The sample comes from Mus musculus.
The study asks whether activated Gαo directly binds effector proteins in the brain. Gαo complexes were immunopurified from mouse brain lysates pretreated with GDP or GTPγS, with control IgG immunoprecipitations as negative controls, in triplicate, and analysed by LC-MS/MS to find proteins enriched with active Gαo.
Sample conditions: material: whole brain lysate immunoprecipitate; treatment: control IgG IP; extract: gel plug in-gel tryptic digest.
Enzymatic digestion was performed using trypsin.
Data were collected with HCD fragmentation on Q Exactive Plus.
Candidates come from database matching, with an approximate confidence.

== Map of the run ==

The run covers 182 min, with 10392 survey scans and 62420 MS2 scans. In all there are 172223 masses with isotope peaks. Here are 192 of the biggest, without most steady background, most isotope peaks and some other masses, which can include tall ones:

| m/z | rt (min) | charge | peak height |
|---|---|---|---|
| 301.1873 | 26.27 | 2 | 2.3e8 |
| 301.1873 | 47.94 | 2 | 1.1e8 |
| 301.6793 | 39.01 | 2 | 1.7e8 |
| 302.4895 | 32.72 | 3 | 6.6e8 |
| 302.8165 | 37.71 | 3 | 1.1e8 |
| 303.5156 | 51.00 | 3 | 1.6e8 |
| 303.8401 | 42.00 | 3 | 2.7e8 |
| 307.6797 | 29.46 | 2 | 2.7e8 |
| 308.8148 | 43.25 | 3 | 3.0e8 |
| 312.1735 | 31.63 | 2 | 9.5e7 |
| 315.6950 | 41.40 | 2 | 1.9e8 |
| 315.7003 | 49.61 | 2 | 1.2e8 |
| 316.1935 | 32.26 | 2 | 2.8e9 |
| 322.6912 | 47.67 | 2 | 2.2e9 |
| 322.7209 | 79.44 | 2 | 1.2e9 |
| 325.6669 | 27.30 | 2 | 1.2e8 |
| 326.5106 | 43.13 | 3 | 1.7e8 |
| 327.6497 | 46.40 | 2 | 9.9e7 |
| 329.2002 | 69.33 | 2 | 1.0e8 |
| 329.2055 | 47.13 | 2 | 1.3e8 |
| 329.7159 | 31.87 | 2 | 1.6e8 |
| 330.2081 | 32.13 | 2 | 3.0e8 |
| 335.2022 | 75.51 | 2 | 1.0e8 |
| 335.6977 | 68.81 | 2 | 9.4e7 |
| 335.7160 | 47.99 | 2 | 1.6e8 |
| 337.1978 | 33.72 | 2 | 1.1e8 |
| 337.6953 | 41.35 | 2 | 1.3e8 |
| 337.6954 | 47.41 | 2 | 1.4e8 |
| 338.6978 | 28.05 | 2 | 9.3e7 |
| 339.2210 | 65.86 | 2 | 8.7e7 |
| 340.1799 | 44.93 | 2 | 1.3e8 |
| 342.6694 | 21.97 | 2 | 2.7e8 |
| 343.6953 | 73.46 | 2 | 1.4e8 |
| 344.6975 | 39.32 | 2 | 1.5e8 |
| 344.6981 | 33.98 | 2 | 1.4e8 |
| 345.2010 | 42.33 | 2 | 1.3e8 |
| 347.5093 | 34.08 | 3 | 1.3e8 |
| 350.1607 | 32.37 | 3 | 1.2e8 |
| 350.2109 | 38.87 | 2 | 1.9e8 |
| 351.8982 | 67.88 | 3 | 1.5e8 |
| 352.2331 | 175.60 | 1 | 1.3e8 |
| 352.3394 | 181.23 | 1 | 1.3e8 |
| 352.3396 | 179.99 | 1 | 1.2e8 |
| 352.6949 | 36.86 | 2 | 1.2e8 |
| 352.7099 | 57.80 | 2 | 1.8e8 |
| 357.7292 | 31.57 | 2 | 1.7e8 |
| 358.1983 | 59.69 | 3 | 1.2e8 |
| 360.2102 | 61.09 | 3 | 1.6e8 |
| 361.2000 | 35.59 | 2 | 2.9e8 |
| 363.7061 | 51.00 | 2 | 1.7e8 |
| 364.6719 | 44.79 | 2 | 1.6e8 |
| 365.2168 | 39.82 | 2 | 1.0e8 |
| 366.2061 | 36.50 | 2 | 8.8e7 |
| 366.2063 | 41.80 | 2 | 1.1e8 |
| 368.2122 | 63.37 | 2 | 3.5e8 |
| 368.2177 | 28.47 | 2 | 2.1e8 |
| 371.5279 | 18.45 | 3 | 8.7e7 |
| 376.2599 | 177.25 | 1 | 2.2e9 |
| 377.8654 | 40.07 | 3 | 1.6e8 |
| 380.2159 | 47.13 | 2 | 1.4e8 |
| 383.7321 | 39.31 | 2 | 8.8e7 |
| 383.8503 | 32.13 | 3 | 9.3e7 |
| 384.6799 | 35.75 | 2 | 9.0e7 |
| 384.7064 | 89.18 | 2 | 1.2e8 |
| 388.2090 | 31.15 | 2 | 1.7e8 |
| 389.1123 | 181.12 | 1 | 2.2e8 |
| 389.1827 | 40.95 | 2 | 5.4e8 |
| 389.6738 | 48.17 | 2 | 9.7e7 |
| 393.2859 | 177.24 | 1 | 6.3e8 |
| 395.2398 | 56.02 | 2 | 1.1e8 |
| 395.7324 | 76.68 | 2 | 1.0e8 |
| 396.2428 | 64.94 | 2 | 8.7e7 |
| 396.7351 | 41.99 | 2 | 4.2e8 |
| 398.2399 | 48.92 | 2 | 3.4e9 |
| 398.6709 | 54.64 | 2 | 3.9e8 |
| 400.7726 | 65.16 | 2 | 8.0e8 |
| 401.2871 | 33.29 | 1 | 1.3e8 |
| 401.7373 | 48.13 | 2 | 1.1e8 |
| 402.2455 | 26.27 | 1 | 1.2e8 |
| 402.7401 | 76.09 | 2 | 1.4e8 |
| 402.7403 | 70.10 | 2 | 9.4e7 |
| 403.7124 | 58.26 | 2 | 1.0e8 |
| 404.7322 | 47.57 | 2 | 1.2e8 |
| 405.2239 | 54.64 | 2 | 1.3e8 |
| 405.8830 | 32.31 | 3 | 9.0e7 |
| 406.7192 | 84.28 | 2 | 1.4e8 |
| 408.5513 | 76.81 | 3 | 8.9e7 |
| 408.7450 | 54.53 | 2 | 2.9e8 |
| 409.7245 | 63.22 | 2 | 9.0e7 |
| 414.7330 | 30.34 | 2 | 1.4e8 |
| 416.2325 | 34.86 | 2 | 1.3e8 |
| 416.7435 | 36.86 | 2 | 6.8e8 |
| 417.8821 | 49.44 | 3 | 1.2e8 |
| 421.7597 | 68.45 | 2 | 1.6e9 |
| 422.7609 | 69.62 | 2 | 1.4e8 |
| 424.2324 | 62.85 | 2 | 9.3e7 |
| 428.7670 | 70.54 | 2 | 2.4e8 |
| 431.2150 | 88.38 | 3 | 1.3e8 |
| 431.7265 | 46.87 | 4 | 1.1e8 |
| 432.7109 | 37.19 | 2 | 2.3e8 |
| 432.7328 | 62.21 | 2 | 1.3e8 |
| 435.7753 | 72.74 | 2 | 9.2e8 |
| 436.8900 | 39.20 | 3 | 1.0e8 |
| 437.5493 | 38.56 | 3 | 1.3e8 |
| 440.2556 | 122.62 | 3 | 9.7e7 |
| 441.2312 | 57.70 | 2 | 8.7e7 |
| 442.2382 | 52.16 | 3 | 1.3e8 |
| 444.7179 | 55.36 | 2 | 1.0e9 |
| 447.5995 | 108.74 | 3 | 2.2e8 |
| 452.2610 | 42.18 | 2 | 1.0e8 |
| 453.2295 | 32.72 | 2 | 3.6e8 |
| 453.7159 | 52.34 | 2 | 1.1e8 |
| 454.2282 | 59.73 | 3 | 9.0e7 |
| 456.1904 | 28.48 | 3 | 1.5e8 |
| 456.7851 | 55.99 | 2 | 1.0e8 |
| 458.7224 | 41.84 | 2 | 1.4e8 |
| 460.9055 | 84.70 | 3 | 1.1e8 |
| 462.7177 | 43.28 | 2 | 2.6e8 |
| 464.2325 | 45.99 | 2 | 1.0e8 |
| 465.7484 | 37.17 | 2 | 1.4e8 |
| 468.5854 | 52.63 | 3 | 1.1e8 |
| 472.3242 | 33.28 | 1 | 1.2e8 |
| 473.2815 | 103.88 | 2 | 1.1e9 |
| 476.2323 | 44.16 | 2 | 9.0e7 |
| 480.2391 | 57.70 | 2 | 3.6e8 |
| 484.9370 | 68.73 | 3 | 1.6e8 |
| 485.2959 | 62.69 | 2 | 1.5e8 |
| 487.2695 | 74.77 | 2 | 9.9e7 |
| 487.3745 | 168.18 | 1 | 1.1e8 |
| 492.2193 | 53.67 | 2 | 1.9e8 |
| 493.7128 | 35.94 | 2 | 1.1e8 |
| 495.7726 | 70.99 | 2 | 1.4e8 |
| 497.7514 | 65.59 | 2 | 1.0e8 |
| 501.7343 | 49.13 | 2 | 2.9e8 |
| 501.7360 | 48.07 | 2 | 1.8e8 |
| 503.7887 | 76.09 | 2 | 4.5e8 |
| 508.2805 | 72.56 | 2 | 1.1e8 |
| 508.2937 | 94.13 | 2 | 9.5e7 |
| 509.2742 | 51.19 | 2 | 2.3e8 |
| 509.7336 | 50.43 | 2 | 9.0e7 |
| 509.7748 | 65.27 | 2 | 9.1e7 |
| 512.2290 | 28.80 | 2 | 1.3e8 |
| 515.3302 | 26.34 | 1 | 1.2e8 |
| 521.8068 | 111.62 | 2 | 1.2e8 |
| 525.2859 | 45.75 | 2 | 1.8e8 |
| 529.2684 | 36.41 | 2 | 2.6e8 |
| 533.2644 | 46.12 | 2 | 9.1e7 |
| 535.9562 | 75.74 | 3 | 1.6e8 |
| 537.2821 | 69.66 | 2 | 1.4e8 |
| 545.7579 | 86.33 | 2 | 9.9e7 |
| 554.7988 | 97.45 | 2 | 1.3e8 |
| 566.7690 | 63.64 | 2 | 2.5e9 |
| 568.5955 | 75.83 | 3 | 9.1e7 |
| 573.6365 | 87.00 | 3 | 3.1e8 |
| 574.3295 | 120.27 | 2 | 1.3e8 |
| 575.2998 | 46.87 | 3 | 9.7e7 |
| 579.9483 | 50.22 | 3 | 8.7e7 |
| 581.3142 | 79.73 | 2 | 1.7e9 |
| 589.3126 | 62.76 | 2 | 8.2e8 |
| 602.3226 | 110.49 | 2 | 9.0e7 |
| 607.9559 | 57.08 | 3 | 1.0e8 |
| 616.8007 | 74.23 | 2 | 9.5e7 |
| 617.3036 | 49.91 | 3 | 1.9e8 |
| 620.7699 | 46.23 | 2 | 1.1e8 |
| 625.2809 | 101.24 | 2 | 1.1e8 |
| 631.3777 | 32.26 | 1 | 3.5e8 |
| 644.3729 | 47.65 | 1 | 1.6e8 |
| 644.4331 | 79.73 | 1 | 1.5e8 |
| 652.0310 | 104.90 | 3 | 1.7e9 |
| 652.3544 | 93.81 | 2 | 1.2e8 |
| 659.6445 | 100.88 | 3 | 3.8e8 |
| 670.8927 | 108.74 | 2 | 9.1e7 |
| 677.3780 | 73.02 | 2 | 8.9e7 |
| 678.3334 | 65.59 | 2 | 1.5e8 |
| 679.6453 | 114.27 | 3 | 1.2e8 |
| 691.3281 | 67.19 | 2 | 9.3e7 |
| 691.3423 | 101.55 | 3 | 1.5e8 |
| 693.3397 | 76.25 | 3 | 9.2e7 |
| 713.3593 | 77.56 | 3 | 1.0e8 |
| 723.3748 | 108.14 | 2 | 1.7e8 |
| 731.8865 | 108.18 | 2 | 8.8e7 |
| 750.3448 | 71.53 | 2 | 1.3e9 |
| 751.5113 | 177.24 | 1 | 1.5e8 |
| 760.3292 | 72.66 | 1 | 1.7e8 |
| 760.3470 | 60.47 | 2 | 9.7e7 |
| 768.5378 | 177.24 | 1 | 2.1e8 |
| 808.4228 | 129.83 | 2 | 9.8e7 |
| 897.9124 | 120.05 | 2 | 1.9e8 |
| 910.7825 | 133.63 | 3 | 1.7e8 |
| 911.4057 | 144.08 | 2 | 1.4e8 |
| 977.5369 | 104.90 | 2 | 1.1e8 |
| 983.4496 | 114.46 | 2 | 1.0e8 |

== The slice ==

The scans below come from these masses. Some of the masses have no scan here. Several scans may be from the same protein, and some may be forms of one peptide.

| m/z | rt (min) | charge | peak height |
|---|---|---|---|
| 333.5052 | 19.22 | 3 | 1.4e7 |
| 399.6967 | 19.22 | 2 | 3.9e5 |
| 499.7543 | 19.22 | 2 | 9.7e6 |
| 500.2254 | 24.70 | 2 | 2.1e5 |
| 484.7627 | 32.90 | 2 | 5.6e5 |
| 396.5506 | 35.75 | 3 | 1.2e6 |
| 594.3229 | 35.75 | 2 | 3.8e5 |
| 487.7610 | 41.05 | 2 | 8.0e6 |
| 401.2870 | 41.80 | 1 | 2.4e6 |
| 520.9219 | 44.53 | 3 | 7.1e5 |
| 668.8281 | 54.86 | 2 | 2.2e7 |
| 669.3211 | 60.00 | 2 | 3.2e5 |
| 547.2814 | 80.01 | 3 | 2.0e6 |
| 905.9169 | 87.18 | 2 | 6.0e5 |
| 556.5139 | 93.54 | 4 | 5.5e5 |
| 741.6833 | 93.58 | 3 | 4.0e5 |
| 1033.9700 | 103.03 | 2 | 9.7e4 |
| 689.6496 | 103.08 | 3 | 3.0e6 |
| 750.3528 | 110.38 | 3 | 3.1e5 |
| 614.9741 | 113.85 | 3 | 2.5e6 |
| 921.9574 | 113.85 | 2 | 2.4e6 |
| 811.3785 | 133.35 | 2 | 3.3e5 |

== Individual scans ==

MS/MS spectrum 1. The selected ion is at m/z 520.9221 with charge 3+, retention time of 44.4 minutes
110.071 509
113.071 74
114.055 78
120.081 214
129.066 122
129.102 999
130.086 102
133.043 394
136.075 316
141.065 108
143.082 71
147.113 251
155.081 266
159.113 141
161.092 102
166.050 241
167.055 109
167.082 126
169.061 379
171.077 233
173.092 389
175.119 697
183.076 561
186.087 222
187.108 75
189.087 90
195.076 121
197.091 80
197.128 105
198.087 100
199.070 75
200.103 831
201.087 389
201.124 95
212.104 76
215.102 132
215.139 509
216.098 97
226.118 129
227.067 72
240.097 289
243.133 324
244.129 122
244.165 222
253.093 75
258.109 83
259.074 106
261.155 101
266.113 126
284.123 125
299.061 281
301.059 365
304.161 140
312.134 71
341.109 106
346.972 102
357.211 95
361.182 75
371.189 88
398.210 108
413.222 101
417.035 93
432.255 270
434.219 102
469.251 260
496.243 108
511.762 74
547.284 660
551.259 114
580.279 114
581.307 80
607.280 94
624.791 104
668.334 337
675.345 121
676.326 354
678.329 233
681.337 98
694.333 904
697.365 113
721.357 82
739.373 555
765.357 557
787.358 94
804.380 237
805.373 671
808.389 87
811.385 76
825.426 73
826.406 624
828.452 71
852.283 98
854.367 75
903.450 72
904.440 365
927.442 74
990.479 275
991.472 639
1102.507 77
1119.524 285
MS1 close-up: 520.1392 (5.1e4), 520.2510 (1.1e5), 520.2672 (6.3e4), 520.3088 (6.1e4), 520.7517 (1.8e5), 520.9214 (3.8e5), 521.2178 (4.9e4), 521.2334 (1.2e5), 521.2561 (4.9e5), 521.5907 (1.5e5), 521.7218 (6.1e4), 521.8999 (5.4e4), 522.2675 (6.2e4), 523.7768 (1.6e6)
Marked peaks:
- 175.119: y1
- 304.161: y2
- 432.255: y3
- 547.284: y4
- 676.326: y5
- 805.373: y6
- 904.440: y7
- 991.472: y8
- 496.243: y8²⁺
- 1119.524: y9
- 624.791: y10²⁺
- 681.337: y11²⁺
- 200.103: b2
- 787.358: y6-H2O
- 1102.507: y9-NH3
- 551.259: y9-H2O²⁺
- 183.076: b2-NH3
- 739.373: b7-NH3
Suggested sequence: AQLEQSVEEN(deam)KER, 0.99

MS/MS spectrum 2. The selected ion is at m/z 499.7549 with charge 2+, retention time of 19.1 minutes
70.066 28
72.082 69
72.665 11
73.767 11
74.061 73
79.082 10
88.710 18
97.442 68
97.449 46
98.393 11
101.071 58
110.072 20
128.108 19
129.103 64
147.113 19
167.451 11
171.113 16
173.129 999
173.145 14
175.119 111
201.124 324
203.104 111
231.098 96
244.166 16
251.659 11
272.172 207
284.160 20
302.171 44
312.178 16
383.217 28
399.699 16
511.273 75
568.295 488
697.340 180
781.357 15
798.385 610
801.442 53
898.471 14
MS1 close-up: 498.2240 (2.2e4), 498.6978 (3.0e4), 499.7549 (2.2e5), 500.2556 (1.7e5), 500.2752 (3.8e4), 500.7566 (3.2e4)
Marked peaks:
- 175.119: y1
- 312.178: y2
- 383.217: y3
- 511.273: y5
- 568.295: y6
- 697.340: y7
- 798.385: y8
- 399.699: y8²⁺
- 201.124: b2
- 302.171: b3
- 781.357: y8-NH3
- 284.160: b3-H2O
- 74.061: a1
- 173.129: a2
- 203.104: int. TE-CO
- 231.098: int. TE
- 72.082: V immonium
- 110.072: H immonium
Suggested sequence: TVTEGGAAHR, 0.99

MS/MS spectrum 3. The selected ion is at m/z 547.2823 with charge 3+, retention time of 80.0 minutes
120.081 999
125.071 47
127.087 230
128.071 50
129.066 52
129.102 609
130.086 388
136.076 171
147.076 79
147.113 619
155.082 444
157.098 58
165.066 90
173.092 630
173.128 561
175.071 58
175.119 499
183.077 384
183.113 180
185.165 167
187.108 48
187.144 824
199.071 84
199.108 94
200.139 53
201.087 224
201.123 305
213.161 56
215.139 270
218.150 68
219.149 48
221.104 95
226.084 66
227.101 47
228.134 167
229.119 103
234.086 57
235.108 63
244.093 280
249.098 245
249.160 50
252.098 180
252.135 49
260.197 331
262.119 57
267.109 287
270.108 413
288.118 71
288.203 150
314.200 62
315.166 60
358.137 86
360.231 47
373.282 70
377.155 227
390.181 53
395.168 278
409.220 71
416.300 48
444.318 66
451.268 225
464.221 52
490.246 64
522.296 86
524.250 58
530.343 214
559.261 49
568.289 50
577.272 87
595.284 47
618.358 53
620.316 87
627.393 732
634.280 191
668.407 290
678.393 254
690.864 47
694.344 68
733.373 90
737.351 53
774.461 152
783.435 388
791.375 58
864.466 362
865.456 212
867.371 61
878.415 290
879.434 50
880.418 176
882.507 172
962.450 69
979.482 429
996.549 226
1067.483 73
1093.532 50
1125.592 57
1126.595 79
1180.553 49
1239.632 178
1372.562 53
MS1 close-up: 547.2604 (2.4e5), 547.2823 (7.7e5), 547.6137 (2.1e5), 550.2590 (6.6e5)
Marked peaks:
- 147.113: y1
- 260.197: y2
- 373.282: y3
- 187.144: y3²⁺
- 444.318: y4
- 668.407: y6
- 783.435: y7
- 882.507: y8
- 996.549: y9
- 1125.592: y10
- 1239.632: y11
- 620.316: y11²⁺
- 201.087: b2
- 288.118: b3
- 634.280: b12²⁺
- 129.102: y1-H2O
- 130.086: y1-NH3
- 183.077: b2-H2O
- 270.108: b3-H2O
- 173.092: a2
- 315.166: int. SLN
- 358.137: int. NEN
- 409.220: int. HSAL
- 1126.595: y10 iso1
Suggested sequence: (ac)-ASSLNENVDHSALLK, 0.85; another sequence or form, 0.15

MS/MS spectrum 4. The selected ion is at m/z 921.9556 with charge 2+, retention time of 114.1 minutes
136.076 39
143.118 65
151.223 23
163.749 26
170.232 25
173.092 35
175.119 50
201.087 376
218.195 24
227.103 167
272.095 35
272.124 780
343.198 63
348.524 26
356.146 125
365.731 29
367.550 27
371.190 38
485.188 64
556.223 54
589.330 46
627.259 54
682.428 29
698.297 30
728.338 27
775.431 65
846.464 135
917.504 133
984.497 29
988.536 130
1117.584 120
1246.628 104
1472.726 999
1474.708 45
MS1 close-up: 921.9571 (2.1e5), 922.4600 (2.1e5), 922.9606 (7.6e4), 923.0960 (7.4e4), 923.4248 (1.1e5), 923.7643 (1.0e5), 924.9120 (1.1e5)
Marked peaks:
- 175.119: y1
- 589.330: y5
- 775.431: y7
- 846.464: y8
- 917.504: y9
- 988.536: y10
- 1117.584: y11
- 1246.628: y12
- 1472.726: y14
- 201.087: b2
- 272.124: b3
- 371.190: b4
- 173.092: a2
- 343.198: a4
- 227.103: int. PE
- 356.146: int. PEE
- 485.188: int. PEEE
- 556.223: int. PEEEA
- 627.259: int. PEEEAA
Suggested sequence: AEAVPEEEAAASVATLER, 0.99

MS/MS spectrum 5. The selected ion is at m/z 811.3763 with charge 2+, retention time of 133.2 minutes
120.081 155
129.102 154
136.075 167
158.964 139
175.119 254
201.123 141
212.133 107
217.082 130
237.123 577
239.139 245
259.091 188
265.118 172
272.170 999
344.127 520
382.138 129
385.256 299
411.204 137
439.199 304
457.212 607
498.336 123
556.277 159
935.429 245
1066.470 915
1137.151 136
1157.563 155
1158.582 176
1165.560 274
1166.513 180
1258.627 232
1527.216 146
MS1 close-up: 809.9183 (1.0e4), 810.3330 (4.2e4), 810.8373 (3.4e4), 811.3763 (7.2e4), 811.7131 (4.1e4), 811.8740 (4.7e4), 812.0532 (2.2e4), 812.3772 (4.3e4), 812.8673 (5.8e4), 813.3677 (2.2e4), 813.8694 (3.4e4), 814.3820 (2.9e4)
Marked peaks:
- 935.429: y8
- 1066.470: y9
- 344.127: b3
- 457.212: b4
- 556.277: b5
- 129.102: y1-H2O
- 439.199: b4-H2O
Suggested sequence: C(pyrocam)LSLVMDDETEAKK, 0.40; another sequence or form, 0.60

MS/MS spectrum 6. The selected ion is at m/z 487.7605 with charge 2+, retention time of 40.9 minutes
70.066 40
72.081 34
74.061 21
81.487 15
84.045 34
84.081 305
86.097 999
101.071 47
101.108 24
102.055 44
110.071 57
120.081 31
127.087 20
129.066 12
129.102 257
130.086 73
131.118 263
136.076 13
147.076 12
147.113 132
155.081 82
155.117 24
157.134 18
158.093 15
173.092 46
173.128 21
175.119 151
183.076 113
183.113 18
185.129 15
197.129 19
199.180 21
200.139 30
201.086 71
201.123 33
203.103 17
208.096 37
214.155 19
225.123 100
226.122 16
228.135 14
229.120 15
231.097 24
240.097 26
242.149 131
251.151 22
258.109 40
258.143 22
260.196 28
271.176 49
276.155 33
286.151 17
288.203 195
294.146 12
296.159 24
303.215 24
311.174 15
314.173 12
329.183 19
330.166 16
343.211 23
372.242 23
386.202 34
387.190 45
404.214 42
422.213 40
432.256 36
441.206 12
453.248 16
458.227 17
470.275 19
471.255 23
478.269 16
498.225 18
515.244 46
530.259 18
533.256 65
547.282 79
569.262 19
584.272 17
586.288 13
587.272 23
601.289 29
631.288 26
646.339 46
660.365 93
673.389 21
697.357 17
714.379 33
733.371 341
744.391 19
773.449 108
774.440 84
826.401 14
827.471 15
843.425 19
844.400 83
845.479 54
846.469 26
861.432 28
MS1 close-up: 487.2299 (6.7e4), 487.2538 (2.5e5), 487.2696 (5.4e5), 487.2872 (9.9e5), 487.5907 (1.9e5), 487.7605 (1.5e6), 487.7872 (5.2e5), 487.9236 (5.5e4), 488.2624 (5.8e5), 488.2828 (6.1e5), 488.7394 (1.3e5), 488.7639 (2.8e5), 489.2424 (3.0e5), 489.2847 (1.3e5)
Marked peaks:
- 147.113: y1
- 276.155: y2
- 404.214: y3
- 533.256: y4
- 646.339: y5
- 733.371: y6
- 861.432: y7
- 242.149: b2
- 329.183: b3
- 129.102: y1-H2O
- 130.086: y1-NH3
- 258.143: y2-H2O
- 386.202: y3-H2O
- 387.190: y3-NH3
- 515.244: y4-H2O
- 843.425: y7-H2O
- 844.400: y7-NH3
- 422.213: y7-H2O²⁺
- 225.123: b2-NH3
- 311.174: b3-H2O
- 214.155: a2
- 173.128: int. SL-CO
- 183.113: int. SL-H2O
- 201.123: int. SL
- 240.097: int. EQ-H2O
- 258.109: int. EQ
- 330.166: int. SLE
- 458.227: int. QSLE
- 84.045: E-H2O immonium
- 84.081: K-NH3 immonium
- 86.097: L/I immonium
- 101.071: Q immonium
- 101.108: K immonium
- 102.055: E immonium
Suggested sequence: LQSLEQEK, 0.99

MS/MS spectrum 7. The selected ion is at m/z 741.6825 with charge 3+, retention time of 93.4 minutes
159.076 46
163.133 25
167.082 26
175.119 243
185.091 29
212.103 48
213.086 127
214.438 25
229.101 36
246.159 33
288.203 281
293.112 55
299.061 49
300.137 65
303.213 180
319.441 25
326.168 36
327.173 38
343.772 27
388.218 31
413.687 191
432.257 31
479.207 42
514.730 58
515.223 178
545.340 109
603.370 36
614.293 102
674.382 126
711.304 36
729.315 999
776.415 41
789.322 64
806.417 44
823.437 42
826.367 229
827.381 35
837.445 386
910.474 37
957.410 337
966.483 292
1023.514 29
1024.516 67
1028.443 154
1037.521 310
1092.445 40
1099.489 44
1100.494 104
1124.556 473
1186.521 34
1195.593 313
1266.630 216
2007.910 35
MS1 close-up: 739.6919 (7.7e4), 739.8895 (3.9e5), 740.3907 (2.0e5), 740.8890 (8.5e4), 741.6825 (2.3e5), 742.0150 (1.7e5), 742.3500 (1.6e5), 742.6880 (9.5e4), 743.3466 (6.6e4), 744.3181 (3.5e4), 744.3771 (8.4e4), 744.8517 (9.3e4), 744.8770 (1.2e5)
Marked peaks:
- 175.119: y1
- 303.213: y2
- 432.257: y3
- 545.340: y4
- 674.382: y5
- 837.445: y6
- 966.483: y7
- 1037.521: y8
- 1124.556: y9
- 1195.593: y10
- 1266.630: y11
- 515.223: b4
- 614.293: b5
- 729.315: b6
- 826.367: b7
- 413.687: b7²⁺
- 957.410: b8
- 479.207: b8²⁺
- 1028.443: b9
- 514.730: b9²⁺
- 1099.489: b10
- 1186.521: b11
- 711.304: b6-H2O
- 159.076: int. AS
- 185.091: int. DP-CO
- 213.086: int. DP
- 229.101: int. PM
- 293.112: int. EY
- 300.137: int. PMA
Suggested sequence: RNEDVDPMAASAEYELEKR, 0.99

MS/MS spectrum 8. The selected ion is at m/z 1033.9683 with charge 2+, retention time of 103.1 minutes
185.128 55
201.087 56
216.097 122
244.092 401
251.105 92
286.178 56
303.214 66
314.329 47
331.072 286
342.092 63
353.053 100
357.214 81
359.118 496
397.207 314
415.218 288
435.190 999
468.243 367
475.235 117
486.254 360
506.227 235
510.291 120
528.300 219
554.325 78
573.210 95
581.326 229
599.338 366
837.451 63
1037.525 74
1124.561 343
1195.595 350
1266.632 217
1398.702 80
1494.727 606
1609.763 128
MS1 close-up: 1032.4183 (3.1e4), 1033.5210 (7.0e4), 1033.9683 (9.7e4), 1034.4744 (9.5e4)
Compared with scan 7, the neutral mass is about 156.10 Da lighter. Recurring here: that scan's y2, y6, y8, y9, y10 and y11. Shifted by that mass: scan 7's b4 to 359.118 (b3 here), b6 to 573.210 (b5 here).
Marked peaks:
- 303.214: y2
- 837.451: y6
- 1037.525: y8
- 1124.561: y9
- 1195.595: y10
- 1266.632: y11
- 1494.727: y13
- 1609.763: y14
- 244.092: b2
- 359.118: b3
- 573.210: b5
- 342.092: b3-NH3
- 216.097: a2
Suggested sequence: NEDVDPMAASAEYELEKR, 0.99

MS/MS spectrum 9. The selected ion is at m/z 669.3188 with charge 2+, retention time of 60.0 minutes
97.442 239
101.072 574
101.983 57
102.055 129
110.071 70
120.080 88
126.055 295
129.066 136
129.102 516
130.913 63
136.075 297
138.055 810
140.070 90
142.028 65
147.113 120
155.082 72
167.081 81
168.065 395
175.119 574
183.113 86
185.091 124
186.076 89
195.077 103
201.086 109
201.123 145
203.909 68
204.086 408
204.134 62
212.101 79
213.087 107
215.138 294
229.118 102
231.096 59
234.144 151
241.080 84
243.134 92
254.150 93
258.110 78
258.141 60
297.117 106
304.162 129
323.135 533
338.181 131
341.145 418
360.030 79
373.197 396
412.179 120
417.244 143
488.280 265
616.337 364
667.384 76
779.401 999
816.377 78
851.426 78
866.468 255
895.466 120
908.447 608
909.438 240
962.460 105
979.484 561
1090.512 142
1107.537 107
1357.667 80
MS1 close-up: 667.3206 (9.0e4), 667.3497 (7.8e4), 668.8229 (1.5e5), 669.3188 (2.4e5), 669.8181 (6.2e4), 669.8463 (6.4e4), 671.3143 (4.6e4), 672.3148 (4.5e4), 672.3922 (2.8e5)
Marked peaks:
- 175.119: y1
- 304.162: y2
- 417.244: y3
- 488.280: y4
- 616.337: y5
- 779.401: y6
- 908.447: y7
- 979.484: y8
- 1107.537: y9
- 231.096: b2
- 962.460: y8-NH3
- 1090.512: y9-NH3
- 213.087: b2-H2O
- 341.145: b3-H2O
- 412.179: b4-H2O
- 102.055: a1
- 101.072: Q immonium
- 136.075: Y immonium
Suggested sequence: ETQAQ(deam)YQALER, 0.99

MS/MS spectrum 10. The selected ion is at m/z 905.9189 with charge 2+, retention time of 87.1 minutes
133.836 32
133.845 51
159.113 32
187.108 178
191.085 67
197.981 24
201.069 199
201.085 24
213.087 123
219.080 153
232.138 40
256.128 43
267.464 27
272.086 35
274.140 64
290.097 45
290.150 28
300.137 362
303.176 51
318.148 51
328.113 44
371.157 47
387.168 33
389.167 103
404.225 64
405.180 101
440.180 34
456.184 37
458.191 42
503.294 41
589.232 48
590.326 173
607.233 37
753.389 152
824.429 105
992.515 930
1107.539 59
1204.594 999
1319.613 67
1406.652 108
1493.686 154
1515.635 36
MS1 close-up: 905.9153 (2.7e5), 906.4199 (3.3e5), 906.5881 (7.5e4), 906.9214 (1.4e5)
Marked peaks:
- 232.138: y2
- 303.176: y3
- 404.225: y4
- 503.294: y5
- 590.326: y6
- 753.389: y7
- 824.429: y8
- 992.515: y10
- 1107.539: y11
- 1204.594: y12
- 1319.613: y13
- 1406.652: y14
- 1493.686: y15
- 219.080: b2
- 318.148: b3
- 405.180: b4
- 607.233: b6
- 201.069: b2-H2O
- 300.137: b3-H2O
- 387.168: b4-H2O
- 589.232: b6-H2O
- 191.085: a2
- 290.150: a3
- 159.113: int. SV-CO
- 187.108: int. SV
- 213.087: int. DP
- 256.128: int. SVS-H2O
- 272.086: int. SSD-H2O
- 274.140: int. SVS
- 290.097: int. SSD
- 328.113: int. DPD
- 389.167: int. VSSD
Suggested sequence: MSVSSDPDPAAYSVTAGR, 0.90

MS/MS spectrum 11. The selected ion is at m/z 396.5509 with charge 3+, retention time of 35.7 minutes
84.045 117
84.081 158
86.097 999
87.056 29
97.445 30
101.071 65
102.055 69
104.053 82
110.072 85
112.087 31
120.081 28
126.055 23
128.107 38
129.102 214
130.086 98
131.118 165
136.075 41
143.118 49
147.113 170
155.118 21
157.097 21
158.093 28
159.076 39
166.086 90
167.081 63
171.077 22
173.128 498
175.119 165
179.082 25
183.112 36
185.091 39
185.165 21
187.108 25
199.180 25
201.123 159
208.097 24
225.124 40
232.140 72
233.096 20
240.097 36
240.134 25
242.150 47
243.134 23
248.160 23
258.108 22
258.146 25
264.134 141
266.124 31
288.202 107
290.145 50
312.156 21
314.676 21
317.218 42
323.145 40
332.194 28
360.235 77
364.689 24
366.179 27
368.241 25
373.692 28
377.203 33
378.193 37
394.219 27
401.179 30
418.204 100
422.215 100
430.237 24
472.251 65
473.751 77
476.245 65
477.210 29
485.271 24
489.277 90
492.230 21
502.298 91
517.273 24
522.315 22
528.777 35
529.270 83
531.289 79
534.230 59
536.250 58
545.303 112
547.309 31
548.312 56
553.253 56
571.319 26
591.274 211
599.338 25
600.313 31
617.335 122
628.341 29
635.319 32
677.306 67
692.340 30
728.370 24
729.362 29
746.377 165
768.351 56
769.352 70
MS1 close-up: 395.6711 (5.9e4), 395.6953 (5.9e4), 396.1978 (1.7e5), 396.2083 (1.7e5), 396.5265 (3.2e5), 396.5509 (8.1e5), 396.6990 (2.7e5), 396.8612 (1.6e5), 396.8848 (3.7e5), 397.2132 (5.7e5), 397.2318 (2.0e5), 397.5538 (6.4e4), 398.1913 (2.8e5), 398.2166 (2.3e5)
Against scan 6, this peptide measures about 213.12 Da heavier. Shared peaks include scan 6's b2. Moved by the same mass: that scan's y1 to 360.235 (y3 here), y2 to 489.277 (y4 here), y3 to 617.335 (y5 here), y4 to 746.377 (y6 here).
Marked peaks:
- 175.119: y1
- 232.140: y2
- 360.235: y3
- 489.277: y4
- 617.335: y5
- 746.377: y6
- 373.692: y6²⁺
- 430.237: y7²⁺
- 473.751: y8²⁺
- 242.150: b2
- 158.093: y1-NH3
- 472.251: y4-NH3
- 600.313: y5-NH3
- 728.370: y6-H2O
- 364.689: y6-H2O²⁺
- 528.777: y9-H2O²⁺
- 529.270: y9-NH3²⁺
- 225.124: b2-NH3
- 312.156: b3-NH3
- 84.045: E-H2O immonium
- 84.081: K-NH3 immonium
- 86.097: L/I immonium
- 101.071: Q immonium
- 102.055: E immonium
- 112.087: R-NH3 immonium
Suggested sequence: LQSLEQEKGR, 0.99

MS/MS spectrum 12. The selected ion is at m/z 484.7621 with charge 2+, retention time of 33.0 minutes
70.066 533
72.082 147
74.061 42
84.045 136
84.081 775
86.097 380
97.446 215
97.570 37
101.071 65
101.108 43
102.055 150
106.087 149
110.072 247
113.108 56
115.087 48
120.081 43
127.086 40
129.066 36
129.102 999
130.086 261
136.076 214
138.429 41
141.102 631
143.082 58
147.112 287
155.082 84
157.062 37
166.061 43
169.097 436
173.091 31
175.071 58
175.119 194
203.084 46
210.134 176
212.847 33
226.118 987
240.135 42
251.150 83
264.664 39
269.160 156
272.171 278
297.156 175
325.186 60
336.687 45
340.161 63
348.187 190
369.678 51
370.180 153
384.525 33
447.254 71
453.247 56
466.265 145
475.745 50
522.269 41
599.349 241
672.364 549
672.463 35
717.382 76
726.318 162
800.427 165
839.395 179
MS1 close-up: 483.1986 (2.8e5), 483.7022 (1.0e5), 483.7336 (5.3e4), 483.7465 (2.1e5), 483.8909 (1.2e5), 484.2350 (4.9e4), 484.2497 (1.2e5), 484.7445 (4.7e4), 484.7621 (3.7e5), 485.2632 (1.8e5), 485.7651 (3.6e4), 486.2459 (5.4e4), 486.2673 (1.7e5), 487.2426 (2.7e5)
Marked peaks:
- 147.112: y1
- 348.187: y3
- 447.254: y4
- 672.364: y6
- 336.687: y6²⁺
- 800.427: y8
- 169.097: b2
- 226.118: b3
- 297.156: b4
- 522.269: b6
- 129.102: y1-H2O
- 130.086: y1-NH3
- 141.102: a2
- 269.160: a4
- 129.066: int. AG
- 325.186: int. PQV
- 70.066: P immonium
- 72.082: V immonium
- 84.045: Q-NH3 immonium
- 84.081: K-NH3 immonium
- 101.071: Q immonium
- 101.108: K immonium
Suggested sequence: (+26)-AAGAPQVNSK, 0.85; another sequence or form, 0.15

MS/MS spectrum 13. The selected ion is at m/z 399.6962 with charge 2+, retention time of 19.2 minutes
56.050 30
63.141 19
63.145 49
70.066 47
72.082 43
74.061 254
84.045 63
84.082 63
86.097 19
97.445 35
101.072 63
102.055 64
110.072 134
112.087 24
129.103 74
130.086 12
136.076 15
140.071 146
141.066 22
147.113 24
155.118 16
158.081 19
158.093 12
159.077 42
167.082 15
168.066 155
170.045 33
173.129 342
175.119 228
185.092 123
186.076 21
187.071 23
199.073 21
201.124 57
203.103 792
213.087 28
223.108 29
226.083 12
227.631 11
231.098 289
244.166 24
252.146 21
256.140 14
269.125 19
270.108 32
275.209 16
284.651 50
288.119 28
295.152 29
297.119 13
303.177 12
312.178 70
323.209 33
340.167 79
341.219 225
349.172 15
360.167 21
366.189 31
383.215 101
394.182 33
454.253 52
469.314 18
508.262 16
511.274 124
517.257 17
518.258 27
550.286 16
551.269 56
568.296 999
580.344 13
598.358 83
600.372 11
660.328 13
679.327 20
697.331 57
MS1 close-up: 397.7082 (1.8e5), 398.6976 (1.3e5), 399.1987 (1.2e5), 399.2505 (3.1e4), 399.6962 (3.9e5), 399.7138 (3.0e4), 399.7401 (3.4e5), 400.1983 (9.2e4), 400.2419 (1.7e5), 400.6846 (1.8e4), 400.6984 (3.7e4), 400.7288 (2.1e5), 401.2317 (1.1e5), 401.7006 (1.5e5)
Against scan 2, this peptide measures about 200.12 Da lighter. The two peak together, so the shorter may have broken off the longer in the ion source. Recurring here: that scan's y1, y2, y3, y5, y6 and y7.
Marked peaks:
- 175.119: y1
- 312.178: y2
- 383.215: y3
- 454.253: y4
- 227.631: y4²⁺
- 511.274: y5
- 256.140: y5²⁺
- 568.296: y6
- 284.651: y6²⁺
- 697.331: y7
- 349.172: y7²⁺
- 231.098: b2
- 288.119: b3
- 158.093: y1-NH3
- 295.152: y2-NH3
- 366.189: y3-NH3
- 551.269: y6-NH3
- 679.327: y7-H2O
- 340.167: y7-H2O²⁺
- 213.087: b2-H2O
- 270.108: b3-H2O
- 74.061: a1
- 203.103: a2
- 159.077: int. EG-CO
- 187.071: int. EG
- 84.045: E-H2O immonium
- 102.055: E immonium
- 110.072: H immonium
- 112.087: R-NH3 immonium
Suggested sequence: TEGGAAHR, 0.99

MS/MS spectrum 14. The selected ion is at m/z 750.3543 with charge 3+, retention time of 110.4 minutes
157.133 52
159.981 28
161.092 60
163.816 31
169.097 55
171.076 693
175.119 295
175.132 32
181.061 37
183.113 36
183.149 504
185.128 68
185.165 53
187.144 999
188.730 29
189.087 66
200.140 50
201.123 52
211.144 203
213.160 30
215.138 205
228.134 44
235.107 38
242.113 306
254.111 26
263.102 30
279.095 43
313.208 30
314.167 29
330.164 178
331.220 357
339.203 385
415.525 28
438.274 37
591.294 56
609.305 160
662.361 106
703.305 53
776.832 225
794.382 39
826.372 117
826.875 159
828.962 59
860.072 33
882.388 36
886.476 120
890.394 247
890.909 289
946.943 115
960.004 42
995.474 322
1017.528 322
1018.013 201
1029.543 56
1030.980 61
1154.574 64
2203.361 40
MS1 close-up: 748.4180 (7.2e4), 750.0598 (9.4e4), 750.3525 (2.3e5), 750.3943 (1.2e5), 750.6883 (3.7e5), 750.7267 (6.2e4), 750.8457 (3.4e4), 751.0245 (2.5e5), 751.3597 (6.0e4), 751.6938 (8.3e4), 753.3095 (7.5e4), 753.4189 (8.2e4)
Marked peaks:
- 175.119: y1
- 331.220: y2
- 609.305: y4
- 703.305: y11²⁺
- 776.832: y12²⁺
- 826.372: y13²⁺
- 890.394: y14²⁺
- 946.943: y15²⁺
- 995.474: y16²⁺
- 1030.980: y17²⁺
- 189.087: b2
- 313.208: y2-H2O
- 591.294: y4-H2O
- 171.076: b2-H2O
- 242.113: b3-H2O
- 161.092: a2
- 339.203: int. PIQ
- 438.274: int. PIQV
- 826.875: y13²⁺ iso1
Suggested sequence: STAPIQVFSTYSNEDYDRR, 0.99

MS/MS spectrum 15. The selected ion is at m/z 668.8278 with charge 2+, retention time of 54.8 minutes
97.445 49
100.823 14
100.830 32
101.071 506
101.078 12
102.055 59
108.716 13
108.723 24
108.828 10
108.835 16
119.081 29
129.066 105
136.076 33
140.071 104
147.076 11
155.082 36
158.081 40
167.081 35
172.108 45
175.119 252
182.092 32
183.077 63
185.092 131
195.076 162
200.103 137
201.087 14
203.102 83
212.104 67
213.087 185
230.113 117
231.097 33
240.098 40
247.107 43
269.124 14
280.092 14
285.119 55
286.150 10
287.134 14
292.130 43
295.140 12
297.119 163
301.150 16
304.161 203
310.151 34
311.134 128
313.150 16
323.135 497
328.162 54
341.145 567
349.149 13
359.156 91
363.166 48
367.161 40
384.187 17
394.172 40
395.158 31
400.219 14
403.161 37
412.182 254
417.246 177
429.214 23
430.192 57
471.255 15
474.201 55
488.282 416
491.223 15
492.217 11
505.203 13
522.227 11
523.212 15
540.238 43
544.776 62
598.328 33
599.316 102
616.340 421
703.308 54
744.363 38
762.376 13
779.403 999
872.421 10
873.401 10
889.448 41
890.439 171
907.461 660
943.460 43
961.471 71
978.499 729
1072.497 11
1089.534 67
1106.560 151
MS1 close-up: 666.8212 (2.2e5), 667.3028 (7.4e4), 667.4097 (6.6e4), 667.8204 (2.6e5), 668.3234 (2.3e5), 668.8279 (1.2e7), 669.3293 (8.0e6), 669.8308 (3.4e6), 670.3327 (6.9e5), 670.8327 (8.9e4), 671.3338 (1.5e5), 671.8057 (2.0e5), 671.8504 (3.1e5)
Against scan 9, this peptide measures about 0.98 Da lighter. Recurring here: scan 9's b2, y1, y2, y3, y4, y5 and y6. Shifted by that mass: that scan's y7 to 907.461, y8 to 978.499, y9 to 1106.560.
Marked peaks:
- 175.119: y1
- 304.161: y2
- 417.246: y3
- 488.282: y4
- 616.340: y5
- 779.403: y6
- 907.461: y7
- 978.499: y8
- 1106.560: y9
- 231.097: b2
- 359.156: b3
- 430.192: b4
- 286.150: y2-H2O
- 287.134: y2-NH3
- 400.219: y3-NH3
- 471.255: y4-NH3
- 598.328: y5-H2O
- 599.316: y5-NH3
- 762.376: y6-NH3
- 889.448: y7-H2O
- 890.439: y7-NH3
- 961.471: y8-NH3
- 1089.534: y9-NH3
- 544.776: y9-H2O²⁺
- 213.087: b2-H2O
- 341.145: b3-H2O
- 412.182: b4-H2O
- 540.238: b5-H2O
- 703.308: b6-H2O
- 102.055: a1
- 203.102: a2
- 172.108: int. QA-CO
- 200.103: int. QA
- 212.104: int. TQ-H2O
- 230.113: int. TQ
- 292.130: int. QY
- 301.150: int. TQA
- 328.162: int. QAQ
- 363.166: int. AQY
- 491.223: int. QAQY
- 101.071: Q immonium
- 136.076: Y immonium
Suggested sequence: ETQAQYQALER, 0.99

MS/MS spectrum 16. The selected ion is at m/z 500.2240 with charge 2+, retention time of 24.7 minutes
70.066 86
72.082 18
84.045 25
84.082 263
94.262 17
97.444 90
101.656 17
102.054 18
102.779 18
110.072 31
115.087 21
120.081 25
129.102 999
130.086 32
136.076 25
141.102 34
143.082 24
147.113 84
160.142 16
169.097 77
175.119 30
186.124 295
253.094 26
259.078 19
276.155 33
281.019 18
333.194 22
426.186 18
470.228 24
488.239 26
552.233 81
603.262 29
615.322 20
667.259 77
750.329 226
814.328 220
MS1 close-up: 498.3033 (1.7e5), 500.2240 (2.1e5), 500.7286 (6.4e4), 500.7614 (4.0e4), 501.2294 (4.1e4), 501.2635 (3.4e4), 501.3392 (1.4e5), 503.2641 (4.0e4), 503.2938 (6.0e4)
Marked peaks:
- 147.113: y1
- 276.155: y2
- 552.233: y4
- 667.259: y5
- 814.328: y6
- 186.124: b2
- 333.194: b3
- 129.102: y1-H2O
- 130.086: y1-NH3
- 488.239: y4-CH4SO
- 603.262: y5-CH4SO
- 750.329: y6-CH4SO
- 169.097: b2-NH3
- 84.045: E-H2O immonium
- 84.082: K-NH3 immonium
- 102.054: E immonium
- 120.081: F immonium
Suggested sequence: GKFDEM(ox)EK, 0.99

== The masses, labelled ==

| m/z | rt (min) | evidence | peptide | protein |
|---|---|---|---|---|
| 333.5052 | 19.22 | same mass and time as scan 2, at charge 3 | TVTEGGAAHR | Ppp1r9b |
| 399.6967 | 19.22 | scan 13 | TEGGAAHR | Ppp1r9b |
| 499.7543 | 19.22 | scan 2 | TVTEGGAAHR | Ppp1r9b |
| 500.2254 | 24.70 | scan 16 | GKFDEM(ox)EK | Nexn |
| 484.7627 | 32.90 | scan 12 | (+26)-AAGAPQVNSK | Ppp1r9b |
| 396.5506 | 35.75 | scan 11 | LQSLEQEKGR | Ppp1r9b |
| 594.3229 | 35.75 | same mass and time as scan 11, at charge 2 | LQSLEQEKGR | Ppp1r9b |
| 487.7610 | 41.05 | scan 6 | LQSLEQEK | Ppp1r9b |
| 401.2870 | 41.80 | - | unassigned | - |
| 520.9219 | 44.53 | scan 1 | AQLEQSVEEN(deam)KER | Ppp1r9b |
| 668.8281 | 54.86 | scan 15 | ETQAQYQALER | Ppp1r9b |
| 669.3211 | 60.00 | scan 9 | ETQAQ(deam)YQALER | Ppp1r9b |
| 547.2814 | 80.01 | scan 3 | (ac)-ASSLNENVDHSALLK | Ppp1r9b |
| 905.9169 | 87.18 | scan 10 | MSVSSDPDPAAYSVTAGR | Mapk8ip1 |
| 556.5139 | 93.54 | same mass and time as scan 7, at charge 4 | RNEDVDPMAASAEYELEKR | Ppp1r9b |
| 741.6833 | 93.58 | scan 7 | RNEDVDPMAASAEYELEKR | Ppp1r9b |
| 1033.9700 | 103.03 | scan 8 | NEDVDPMAASAEYELEKR | Ppp1r9b |
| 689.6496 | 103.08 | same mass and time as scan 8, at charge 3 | NEDVDPMAASAEYELEKR | Ppp1r9b |
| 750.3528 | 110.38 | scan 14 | STAPIQVFSTYSNEDYDRR | Ppp1r9b |
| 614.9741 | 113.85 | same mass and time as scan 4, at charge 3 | AEAVPEEEAAASVATLER | Ppp1r9b |
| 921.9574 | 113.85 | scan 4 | AEAVPEEEAAASVATLER | Ppp1r9b |
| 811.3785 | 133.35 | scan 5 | C(pyrocam)LSLVMDDETEAKK (only a guess) | Nexn, if the peptide is right |

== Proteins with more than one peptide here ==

- Scans 1, 2, 3, 4, 6, 7, 8, 9, 11, 12, 13, 14 and 15: 12 peptides of Neurabin-2 (Ppp1r9b, Q6R891). These scans cover residues 98-112, 233-242, 347-364, 452-488, 530-539, 692-701, 707-719 and 743-753 of its 817 residues.